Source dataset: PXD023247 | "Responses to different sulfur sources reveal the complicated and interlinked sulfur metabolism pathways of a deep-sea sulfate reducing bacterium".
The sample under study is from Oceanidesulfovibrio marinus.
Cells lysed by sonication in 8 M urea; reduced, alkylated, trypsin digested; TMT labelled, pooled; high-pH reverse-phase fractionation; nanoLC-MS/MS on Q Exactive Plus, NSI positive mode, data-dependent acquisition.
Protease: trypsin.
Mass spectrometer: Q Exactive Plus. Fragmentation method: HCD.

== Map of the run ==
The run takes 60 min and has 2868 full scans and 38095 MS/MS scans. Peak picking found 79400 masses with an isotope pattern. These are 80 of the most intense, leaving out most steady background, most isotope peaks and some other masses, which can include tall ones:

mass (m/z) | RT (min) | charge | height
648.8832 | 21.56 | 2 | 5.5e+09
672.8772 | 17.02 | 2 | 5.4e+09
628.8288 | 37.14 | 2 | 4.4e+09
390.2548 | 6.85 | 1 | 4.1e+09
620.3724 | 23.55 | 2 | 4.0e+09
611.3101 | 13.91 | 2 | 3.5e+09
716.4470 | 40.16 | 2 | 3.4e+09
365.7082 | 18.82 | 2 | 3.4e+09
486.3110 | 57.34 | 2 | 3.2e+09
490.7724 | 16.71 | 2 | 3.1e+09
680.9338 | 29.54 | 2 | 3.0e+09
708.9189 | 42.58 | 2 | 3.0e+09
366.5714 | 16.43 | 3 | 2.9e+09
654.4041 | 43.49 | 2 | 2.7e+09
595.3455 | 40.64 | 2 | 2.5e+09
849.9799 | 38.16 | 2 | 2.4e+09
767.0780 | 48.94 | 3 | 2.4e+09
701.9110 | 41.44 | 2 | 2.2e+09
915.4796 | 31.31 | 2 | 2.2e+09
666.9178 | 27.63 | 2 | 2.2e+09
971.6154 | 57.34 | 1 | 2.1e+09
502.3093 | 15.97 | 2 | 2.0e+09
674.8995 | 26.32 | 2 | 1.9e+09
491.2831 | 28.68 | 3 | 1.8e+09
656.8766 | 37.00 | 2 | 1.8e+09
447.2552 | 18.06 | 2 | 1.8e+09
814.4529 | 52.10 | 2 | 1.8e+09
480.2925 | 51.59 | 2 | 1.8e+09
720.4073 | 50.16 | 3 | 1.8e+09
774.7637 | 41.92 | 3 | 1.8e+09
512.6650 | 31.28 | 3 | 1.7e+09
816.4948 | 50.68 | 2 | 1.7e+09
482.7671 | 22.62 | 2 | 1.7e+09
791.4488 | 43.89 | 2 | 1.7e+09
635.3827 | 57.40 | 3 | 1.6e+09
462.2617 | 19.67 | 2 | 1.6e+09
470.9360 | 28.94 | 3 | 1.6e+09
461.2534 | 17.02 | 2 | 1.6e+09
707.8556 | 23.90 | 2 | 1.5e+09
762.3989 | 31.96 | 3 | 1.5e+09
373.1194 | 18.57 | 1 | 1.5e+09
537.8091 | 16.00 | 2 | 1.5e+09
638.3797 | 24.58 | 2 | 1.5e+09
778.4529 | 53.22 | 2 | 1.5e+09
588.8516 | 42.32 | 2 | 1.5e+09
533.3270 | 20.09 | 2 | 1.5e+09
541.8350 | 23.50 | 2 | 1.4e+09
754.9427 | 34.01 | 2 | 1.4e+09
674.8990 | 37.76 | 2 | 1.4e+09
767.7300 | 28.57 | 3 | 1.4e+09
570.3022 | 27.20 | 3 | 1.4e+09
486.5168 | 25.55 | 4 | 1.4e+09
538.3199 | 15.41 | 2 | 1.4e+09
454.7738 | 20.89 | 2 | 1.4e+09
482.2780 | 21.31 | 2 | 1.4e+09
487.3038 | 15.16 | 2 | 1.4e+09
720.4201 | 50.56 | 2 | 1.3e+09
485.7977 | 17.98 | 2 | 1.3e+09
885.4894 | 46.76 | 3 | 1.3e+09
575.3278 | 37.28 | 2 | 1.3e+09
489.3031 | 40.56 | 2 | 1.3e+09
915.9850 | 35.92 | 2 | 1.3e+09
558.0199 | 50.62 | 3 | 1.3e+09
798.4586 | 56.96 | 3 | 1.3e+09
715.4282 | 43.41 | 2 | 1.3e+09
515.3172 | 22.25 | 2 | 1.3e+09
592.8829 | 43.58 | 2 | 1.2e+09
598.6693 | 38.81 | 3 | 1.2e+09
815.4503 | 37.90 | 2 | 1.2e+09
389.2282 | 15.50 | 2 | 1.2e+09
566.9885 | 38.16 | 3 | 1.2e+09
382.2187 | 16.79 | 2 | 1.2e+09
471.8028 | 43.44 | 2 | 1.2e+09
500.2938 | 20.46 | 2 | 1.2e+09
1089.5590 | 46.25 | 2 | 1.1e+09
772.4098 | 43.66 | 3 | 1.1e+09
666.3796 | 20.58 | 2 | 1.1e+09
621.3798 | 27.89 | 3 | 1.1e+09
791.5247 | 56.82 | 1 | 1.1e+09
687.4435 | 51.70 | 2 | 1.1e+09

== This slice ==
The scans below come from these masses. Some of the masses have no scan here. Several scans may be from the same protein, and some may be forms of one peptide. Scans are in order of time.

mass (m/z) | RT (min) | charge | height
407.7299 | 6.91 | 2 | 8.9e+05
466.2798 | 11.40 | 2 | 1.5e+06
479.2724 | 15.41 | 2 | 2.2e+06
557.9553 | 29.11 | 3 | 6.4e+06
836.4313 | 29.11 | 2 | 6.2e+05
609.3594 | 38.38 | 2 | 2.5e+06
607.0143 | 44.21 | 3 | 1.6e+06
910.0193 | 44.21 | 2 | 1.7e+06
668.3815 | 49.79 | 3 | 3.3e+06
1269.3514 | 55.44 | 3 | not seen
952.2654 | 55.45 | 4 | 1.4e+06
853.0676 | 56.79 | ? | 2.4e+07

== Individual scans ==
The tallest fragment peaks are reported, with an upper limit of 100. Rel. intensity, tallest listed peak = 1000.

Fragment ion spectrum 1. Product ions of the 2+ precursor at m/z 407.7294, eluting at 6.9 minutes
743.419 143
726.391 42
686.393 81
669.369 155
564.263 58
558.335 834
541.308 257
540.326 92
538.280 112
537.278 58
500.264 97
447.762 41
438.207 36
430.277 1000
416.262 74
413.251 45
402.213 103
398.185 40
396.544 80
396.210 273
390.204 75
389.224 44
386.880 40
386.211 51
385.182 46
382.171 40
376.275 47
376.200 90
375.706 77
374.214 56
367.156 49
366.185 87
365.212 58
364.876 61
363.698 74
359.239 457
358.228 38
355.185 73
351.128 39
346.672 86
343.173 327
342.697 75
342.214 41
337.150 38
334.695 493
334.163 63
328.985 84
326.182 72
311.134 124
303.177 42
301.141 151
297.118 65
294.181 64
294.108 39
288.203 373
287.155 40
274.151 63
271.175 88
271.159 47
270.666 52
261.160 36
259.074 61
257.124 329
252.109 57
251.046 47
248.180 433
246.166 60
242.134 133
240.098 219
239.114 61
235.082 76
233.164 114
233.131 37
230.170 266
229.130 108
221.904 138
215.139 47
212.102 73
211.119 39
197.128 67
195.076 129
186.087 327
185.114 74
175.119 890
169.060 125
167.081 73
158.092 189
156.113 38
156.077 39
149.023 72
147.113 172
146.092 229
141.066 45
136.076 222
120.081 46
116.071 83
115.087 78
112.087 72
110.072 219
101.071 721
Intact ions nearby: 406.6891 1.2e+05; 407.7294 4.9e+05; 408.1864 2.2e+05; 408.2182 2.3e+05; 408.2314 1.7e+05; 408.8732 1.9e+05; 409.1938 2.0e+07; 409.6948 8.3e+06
Assignments: y1 (175.12), y2 (288.20), y3 (359.24), y4 (430.28), y5 (558.34), y6 (686.39), y7 (743.42), b3 (257.12), b4 (385.18), y1-NH3 (158.09), y2-NH3 (271.18), y3-NH3 (342.21), y4-NH3 (413.25), y5-NH3 (541.31), y5-NH3++ (271.16), y6-NH3 (669.37), y7-NH3 (726.39), y7-NH3++ (363.70), b3-H2O (239.11), b3-NH3 (240.10), b5-H2O (438.21), a2 (101.07), a3 (229.13), int(GQ) (186.09), R-NH3 immonium (112.09)
Candidate sequences:
#1 AGQQAALR 99%
Protein: DNA primase (dnaG, A0A6P1ZJV9)

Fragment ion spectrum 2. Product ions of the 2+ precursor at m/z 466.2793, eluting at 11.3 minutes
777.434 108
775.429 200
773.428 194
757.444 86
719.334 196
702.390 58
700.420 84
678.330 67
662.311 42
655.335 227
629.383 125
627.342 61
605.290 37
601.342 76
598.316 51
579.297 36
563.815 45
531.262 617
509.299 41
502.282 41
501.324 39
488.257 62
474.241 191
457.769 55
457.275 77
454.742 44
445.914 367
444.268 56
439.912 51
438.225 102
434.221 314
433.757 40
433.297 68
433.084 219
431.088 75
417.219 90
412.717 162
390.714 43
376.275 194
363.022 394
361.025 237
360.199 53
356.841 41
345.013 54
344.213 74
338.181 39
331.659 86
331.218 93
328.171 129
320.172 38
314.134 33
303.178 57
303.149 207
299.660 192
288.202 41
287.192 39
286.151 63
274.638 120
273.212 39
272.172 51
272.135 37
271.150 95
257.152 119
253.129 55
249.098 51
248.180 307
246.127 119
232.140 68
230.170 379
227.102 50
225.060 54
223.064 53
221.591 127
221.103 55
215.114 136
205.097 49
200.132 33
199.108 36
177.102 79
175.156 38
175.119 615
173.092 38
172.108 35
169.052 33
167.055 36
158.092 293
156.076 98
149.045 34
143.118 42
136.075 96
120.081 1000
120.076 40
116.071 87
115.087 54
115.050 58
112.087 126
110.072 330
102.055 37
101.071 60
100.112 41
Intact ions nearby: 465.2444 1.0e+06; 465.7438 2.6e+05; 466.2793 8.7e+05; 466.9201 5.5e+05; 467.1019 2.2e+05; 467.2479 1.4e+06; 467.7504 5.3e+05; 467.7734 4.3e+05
Assignments: y1 (175.12), y2 (232.14), y3 (303.18), y5 (488.26), y6 (601.34), b1 (331.22), b3 (501.32), b4 (629.38), b5 (700.42), b6 (757.44), y1-NH3 (158.09), y2-NH3 (215.11), y3-NH3 (286.15), parent-H2O++ (457.28), parent-NH3++ (457.77), Q immonium (101.07), R-NH3 immonium (112.09), intact tag (230.17)
Candidate sequences:
#1 [TMT6plex]-TLGQAGR 99%
Protein: tRNA uridine 5-carboxymethylaminomethyl modification enzyme MnmG (mnmG, A0ABX6NBS9)

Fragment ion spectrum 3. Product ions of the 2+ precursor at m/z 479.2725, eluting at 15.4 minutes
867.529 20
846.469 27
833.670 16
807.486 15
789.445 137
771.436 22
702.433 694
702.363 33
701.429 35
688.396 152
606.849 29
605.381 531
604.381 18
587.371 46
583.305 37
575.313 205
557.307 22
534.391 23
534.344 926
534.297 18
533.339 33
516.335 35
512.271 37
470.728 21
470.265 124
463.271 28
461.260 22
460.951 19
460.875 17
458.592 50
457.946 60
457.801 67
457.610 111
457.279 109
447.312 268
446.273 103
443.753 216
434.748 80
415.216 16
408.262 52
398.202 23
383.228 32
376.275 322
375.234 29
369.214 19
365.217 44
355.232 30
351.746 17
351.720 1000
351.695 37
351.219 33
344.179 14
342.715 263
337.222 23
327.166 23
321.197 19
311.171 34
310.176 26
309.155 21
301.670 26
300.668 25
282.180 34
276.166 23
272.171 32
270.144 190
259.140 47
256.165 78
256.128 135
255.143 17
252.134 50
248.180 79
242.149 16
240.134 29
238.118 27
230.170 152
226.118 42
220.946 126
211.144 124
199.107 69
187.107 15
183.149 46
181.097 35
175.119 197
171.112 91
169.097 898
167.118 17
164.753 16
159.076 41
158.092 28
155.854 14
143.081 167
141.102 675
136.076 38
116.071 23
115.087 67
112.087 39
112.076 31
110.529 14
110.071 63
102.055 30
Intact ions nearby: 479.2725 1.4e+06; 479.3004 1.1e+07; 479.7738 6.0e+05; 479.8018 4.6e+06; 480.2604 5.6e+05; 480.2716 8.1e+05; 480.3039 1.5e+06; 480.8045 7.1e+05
Assignments: no ion series assigned
Candidate sequences: no peptide assigned

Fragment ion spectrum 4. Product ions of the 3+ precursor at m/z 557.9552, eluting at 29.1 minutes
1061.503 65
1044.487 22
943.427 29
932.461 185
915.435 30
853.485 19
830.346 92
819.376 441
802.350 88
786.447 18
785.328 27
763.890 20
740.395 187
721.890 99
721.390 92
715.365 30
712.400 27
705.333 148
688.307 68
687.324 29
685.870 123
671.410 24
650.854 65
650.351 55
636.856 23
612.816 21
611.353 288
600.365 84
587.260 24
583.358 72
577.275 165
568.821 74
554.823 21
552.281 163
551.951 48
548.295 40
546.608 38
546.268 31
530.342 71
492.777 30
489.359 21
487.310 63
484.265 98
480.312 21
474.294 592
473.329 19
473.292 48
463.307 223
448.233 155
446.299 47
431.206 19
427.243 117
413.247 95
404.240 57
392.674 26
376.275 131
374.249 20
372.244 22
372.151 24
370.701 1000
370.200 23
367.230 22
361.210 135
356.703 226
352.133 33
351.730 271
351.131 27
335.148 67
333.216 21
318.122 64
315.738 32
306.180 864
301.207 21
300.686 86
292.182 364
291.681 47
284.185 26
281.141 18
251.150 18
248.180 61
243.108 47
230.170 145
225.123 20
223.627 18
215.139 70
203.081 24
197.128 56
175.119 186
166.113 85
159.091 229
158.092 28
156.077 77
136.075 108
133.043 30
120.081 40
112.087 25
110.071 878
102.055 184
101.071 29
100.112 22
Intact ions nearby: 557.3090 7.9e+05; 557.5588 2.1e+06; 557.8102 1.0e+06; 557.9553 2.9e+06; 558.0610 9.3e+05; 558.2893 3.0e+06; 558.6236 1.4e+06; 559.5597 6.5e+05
Assignments: y1 (175.12), y2 (335.15), y3 (448.23), y4 (577.28), y5 (705.33), y6 (819.38), y7 (932.46), y8 (1061.50), b1 (361.21), b2 (474.29), b3 (611.35), b3++ (306.18), b4 (740.40), b4++ (370.70), b5 (853.49), b5++ (427.24), b6++ (484.27), b7++ (548.30), b8++ (612.82), y1-NH3 (158.09), y2-NH3 (318.12), y3-NH3 (431.21), y5-H2O (687.32), y5-NH3 (688.31), y6-NH3 (802.35), y7-NH3 (915.44), a1 (333.22), a2 (446.30), a3 (583.36), a4 (712.40), parent-H2O+++ (551.95), parent-NH3+++ (552.28), int(NQ) (243.11), int(LH) (251.15), int(NQE) (372.15), Q immonium (101.07), E immonium (102.06), H immonium (110.07), R-NH3 immonium (112.09), C(cam) immonium (133.04), intact tag (230.17)
Candidate sequences:
#1 [TMT6plex]-MLHEINQELC[Carbamidomethyl]R 99%
Protein: HAMP domain-containing protein (E8L03_08510, A0ABX6NED8)

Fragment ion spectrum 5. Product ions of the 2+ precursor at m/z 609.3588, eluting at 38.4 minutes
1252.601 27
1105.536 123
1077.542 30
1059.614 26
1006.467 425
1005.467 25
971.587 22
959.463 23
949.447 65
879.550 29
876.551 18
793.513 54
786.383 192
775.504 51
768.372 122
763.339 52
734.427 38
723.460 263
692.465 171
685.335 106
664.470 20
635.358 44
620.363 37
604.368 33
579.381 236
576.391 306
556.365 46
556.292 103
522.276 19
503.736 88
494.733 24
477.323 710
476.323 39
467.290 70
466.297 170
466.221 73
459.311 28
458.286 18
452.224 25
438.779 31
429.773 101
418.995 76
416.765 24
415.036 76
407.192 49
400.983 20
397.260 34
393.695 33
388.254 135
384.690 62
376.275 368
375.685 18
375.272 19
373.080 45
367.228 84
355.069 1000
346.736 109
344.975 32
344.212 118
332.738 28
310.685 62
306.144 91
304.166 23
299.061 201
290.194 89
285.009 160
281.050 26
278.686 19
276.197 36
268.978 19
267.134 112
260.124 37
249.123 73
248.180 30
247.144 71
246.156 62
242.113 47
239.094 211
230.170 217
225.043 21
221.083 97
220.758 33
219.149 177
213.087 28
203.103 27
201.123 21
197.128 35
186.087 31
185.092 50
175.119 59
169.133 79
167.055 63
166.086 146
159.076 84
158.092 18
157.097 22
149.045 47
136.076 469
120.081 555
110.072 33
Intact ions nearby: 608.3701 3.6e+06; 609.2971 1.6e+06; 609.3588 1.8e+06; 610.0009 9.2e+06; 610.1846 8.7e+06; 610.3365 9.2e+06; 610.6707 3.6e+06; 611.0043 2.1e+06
Assignments: y1 (166.09), y2 (267.13), b1 (367.23), b2 (466.30), b3 (579.38), b4 (692.47), b4++ (346.74), b5 (793.51), b5++ (397.26), y2-H2O (249.12), y3-H2O (306.14), y4-H2O (407.19), b5-H2O (775.50), b5-H2O++ (388.25), b6-H2O (876.55), b6-H2O++ (438.78), b7-H2O++ (467.29), a4 (664.47), int(TTG-H2O) (242.11), int(TTG) (260.12), H immonium (110.07), F immonium (120.08), intact tag (230.17)
Candidate sequences:
#1 [TMT6plex]-HVLLTTGTF 99%
Protein: tRNA uridine 5-carboxymethylaminomethyl modification enzyme MnmG (mnmG, A0ABX6NBS9)

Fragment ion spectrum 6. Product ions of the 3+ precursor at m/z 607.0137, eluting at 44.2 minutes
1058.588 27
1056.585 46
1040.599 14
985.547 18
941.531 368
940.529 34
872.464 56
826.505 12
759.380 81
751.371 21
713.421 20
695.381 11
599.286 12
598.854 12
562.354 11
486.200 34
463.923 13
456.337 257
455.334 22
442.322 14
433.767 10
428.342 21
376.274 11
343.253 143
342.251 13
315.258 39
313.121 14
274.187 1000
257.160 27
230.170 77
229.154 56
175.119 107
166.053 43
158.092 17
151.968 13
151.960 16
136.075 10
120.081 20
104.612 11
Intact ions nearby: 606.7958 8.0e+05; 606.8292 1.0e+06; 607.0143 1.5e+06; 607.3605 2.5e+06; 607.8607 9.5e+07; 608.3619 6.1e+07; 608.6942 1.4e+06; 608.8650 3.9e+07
Assignments: y1 (175.12), y6 (751.37), b1 (343.25), b2 (442.32), y1-NH3 (158.09), a1 (315.26), Y immonium (136.08), intact tag (230.17)
Candidate sequences:
#1 [TMT6plex]-IVLNQSAIGELNYR 90%
Protein: Glycosyltransferase family 1 protein (DQK91_03785, A0A6P1ZJK6)

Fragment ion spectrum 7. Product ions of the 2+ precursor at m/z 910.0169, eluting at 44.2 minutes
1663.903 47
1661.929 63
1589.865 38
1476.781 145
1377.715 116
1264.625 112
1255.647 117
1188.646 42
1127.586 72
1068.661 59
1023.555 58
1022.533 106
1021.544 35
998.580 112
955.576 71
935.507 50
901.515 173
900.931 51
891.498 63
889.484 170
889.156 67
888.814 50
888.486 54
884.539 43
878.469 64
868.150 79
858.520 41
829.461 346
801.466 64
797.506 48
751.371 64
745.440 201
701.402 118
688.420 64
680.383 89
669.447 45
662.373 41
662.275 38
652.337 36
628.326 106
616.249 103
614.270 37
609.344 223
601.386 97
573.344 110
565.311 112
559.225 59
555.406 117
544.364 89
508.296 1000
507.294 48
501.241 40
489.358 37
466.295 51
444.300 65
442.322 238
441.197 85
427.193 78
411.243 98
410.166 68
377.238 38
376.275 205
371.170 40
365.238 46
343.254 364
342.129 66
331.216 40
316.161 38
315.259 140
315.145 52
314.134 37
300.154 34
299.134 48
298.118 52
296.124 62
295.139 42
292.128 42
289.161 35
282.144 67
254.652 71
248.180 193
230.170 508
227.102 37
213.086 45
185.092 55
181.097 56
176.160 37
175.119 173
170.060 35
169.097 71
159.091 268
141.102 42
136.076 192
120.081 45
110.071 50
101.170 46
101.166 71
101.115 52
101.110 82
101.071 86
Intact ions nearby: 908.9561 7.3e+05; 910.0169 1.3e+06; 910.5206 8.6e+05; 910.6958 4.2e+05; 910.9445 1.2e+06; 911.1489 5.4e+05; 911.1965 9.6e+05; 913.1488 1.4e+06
The same neutral mass as scan 6, at another charge and at about the same time. Recurring here: scan 6's b1, b2, y1 and y6.
Assignments: y1 (175.12), y4 (565.31), y6 (751.37), y9 (1022.53), y11 (1264.63), y12 (1377.72), y13 (1476.78), b1 (343.25), b2 (442.32), b3 (555.41), b4 (669.45), b5 (797.51), b6 (884.54), b7 (955.58), b8 (1068.66), a1 (315.26), int(IGE-H2O) (282.14), int(IGE) (300.15), Q immonium (101.07), Y immonium (136.08), intact tag (230.17)
Candidate sequences:
#1 [TMT6plex]-IVLNQSAIGELNYR 99%
Protein: Glycosyltransferase family 1 protein (DQK91_03785, A0A6P1ZJK6)

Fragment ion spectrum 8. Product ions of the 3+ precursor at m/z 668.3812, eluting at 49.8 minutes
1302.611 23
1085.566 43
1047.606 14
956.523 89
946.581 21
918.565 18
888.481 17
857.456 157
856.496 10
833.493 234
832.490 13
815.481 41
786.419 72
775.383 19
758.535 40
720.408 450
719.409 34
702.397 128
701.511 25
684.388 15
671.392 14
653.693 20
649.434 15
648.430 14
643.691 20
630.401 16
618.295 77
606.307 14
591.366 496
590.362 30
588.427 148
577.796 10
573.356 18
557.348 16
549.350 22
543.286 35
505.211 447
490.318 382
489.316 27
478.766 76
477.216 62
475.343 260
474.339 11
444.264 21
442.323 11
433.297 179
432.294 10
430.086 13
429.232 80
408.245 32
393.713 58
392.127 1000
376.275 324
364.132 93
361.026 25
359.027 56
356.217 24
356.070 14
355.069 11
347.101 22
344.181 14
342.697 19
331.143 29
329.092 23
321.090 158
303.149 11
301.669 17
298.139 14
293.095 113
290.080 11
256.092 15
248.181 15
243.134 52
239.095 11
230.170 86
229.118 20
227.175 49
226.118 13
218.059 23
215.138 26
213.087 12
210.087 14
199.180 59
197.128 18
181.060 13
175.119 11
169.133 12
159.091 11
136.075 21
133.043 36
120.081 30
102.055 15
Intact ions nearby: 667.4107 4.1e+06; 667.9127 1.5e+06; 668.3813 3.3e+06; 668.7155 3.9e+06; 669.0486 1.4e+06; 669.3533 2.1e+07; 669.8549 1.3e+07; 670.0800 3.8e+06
Assignments: y1 (376.28), y2 (475.34), y3 (588.43), y4 (701.51), y5 (758.54), y6 (918.57), y7 (1047.61), b2 (444.26), b3 (557.35), b4 (671.39), b5 (786.42), b6 (857.46), b7 (956.52), b8 (1085.57), b10 (1302.61), E immonium (102.06), C(cam) immonium (133.04), intact tag (230.17)
Candidate sequences:
#1 [TMT6plex]-VDINDAVEC[Carbamidomethyl]GLLVK[TMT6plex] 99%
Protein: DNA primase (dnaG, A0A6P1ZJV9)

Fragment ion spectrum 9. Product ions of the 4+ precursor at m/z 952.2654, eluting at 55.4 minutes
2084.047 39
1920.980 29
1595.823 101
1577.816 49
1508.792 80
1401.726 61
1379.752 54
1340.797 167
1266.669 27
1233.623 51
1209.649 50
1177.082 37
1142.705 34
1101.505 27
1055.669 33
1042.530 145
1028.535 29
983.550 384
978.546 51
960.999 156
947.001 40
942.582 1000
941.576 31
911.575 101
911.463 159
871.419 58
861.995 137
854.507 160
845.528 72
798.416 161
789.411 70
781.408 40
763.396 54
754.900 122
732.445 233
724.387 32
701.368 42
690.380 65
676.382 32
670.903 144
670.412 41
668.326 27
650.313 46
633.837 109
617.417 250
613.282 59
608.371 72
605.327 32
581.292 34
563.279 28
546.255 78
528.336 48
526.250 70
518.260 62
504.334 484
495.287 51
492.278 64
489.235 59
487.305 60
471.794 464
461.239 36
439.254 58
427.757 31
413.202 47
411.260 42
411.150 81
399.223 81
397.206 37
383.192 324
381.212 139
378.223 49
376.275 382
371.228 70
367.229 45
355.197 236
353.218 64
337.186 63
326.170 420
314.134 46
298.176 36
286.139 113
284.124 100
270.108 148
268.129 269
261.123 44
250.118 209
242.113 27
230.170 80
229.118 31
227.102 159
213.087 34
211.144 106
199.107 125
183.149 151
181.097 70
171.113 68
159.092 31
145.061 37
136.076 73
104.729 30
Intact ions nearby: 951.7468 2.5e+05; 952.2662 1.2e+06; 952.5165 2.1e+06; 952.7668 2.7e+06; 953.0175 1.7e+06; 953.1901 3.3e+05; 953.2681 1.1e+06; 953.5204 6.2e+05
Assignments: y1 (376.28), y2 (504.33), y3 (617.42), y4 (732.45), y5 (845.53), y6 (942.58), y6++ (471.79), y7 (1055.67), y7++ (528.34), y8 (1142.71), y10 (1340.80), y10++ (670.90), y14++ (862.00), b1 (367.23), b2 (495.29), b3 (608.37), b4++ (378.22), b5 (854.51), b5++ (427.76), b6 (983.55), b6++ (492.28), b8 (1209.65), b8++ (605.33), b9 (1266.67), b9++ (633.84), b10 (1379.75), b10++ (690.38), b11 (1508.79), b11++ (754.90), b12 (1595.82), b12++ (798.42), b14++ (911.46), b15 (1920.98), b15++ (961.00), b16 (2084.05), b16++ (1042.53), b19++ (1177.08), b20++ (1233.62), y2-NH3 (487.31), b12-H2O (1577.82), b12-H2O++ (789.41), int(GL) (171.11), int(PT-H2O) (181.10), int(IP-CO) (183.15), int(PT) (199.11), int(IP) (211.14), int(PN[Deamidated]) (213.09), int(EP) (227.10), int(VE) (229.12), int(YP) (261.12), int(PN[Deamidated]G) (270.11), int(PEG) (284.12), int(N[Deamidated]GI) (286.14), int(SLP) (298.18), int(ESP) (314.13), int(VEP) (326.17), int(PN[Deamidated]GI) (383.19), int(PEGL) (397.21), int(IPTS) (399.22), int(SLPL) (411.26), int(SPEV) (413.20), int(LPLD) (439.25), int(PEVY) (489.24), int(PEGLE) (526.25), int(PN[Deamidated]GIPT) (581.29), int(PEGLES) (613.28), Y immonium (136.08), intact tag (230.17)
Candidate sequences:
#1 [TMT6plex]-HQLFVEPEGLESPEVYPN[Deamidated]GIPTSLPLDIQK[TMT6plex] 90%
Protein: tRNA uridine 5-carboxymethylaminomethyl modification enzyme MnmG (mnmG, A0ABX6NBS9)

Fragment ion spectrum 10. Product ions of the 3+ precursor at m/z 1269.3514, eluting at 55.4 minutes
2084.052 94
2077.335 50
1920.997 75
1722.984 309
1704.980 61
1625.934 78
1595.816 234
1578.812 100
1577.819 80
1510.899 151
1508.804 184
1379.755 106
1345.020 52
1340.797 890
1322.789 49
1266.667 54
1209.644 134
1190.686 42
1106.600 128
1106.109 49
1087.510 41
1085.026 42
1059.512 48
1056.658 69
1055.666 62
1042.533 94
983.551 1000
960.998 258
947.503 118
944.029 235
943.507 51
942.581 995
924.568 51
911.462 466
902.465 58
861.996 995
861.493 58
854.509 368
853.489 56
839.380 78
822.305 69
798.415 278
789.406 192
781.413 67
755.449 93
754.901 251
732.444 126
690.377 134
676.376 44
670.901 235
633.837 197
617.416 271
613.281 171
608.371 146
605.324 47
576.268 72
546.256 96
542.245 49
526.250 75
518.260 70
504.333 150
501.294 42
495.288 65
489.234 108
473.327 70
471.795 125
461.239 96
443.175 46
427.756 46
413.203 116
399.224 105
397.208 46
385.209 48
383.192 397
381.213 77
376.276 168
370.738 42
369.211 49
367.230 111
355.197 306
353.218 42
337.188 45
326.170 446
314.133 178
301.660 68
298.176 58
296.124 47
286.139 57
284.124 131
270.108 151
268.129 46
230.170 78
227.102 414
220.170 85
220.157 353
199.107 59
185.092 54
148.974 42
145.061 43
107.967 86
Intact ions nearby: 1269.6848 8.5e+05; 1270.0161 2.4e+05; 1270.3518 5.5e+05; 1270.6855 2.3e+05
The same neutral mass as scan 9, in a different charge state and at about the same time. The peaks in common include that scan's y3, y4, y6, y6++, y7, y10, y10++ and y14++.
Assignments: y1 (376.28), y2 (504.33), y3 (617.42), y4 (732.44), y6 (942.58), y6++ (471.80), y7 (1055.67), y10 (1340.80), y10++ (670.90), y12 (1510.90), y13 (1625.93), y14 (1722.98), y14++ (862.00), y18++ (1106.11), b1 (367.23), b2 (495.29), b3 (608.37), b5 (854.51), b5++ (427.76), b6 (983.55), b8 (1209.64), b8++ (605.32), b9 (1266.67), b9++ (633.84), b10 (1379.76), b10++ (690.38), b11 (1508.80), b11++ (754.90), b12 (1595.82), b12++ (798.42), b14++ (911.46), b15 (1921.00), b15++ (961.00), b16 (2084.05), b16++ (1042.53), y6-H2O (924.57), y10-H2O (1322.79), y14-H2O (1704.98), y14-NH3++ (853.49), b12-H2O (1577.82), b12-NH3 (1578.81), b12-H2O++ (789.41), b14-H2O++ (902.47), int(SP) (185.09), int(PT) (199.11), int(EP) (227.10), int(PN[Deamidated]G) (270.11), int(PEG) (284.12), int(N[Deamidated]GI) (286.14), int(ESP-H2O) (296.12), int(SLP) (298.18), int(ESP) (314.13), int(VEP) (326.17), int(GIPT) (369.21), int(PN[Deamidated]GI) (383.19), int(PEGL) (397.21), int(IPTS) (399.22), int(SPEV) (413.20), int(ESPE) (443.18), int(PEVY) (489.23), int(PEGLE) (526.25), int(PEGLES) (613.28), intact tag (230.17)
Candidate sequences:
#1 [TMT6plex]-HQLFVEPEGLESPEVYPN[Deamidated]GIPTSLPLDIQK[TMT6plex] 90%
Protein: tRNA uridine 5-carboxymethylaminomethyl modification enzyme MnmG (mnmG, A0ABX6NBS9)

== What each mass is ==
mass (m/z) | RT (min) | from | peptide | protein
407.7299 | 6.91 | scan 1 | AGQQAALR | dnaG
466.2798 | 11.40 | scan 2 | [TMT6plex]-TLGQAGR | mnmG
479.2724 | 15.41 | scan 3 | unknown | -
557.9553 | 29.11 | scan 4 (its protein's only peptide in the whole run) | [TMT6plex]-MLHEINQELC[Carbamidomethyl]R | HAMP domain-containing protein (A0ABX6NED8) (rests on one peptide)
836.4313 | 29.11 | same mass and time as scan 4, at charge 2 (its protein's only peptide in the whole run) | [TMT6plex]-MLHEINQELC[Carbamidomethyl]R | HAMP domain-containing protein (A0ABX6NED8) (rests on one peptide)
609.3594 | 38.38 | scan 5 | [TMT6plex]-HVLLTTGTF | mnmG
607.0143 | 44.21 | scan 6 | [TMT6plex]-IVLNQSAIGELNYR | Glycosyltransferase family 1 protein (A0A6P1ZJK6)
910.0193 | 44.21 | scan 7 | [TMT6plex]-IVLNQSAIGELNYR | Glycosyltransferase family 1 protein (A0A6P1ZJK6)
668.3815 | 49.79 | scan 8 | [TMT6plex]-VDINDAVEC[Carbamidomethyl]GLLVK[TMT6plex] | dnaG
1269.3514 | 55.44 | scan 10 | [TMT6plex]-HQLFVEPEGLESPEVYPN[Deamidated]GIPTSLPLDIQK[TMT6plex] | mnmG
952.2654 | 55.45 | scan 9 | [TMT6plex]-HQLFVEPEGLESPEVYPN[Deamidated]GIPTSLPLDIQK[TMT6plex] | mnmG
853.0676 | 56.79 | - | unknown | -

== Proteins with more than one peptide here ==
- Scans 1 and 8: 2 peptides of DNA primase (dnaG, A0A6P1ZJV9). These scans cover residues 175-188 and 313-320 of its 579 residues.
- Scans 2, 5, 9 and 10: 3 peptides of tRNA uridine 5-carboxymethylaminomethyl modification enzyme MnmG (mnmG, A0ABX6NBS9). These scans cover residues 152-160, 294-323 and 600-606 of its 634 residues.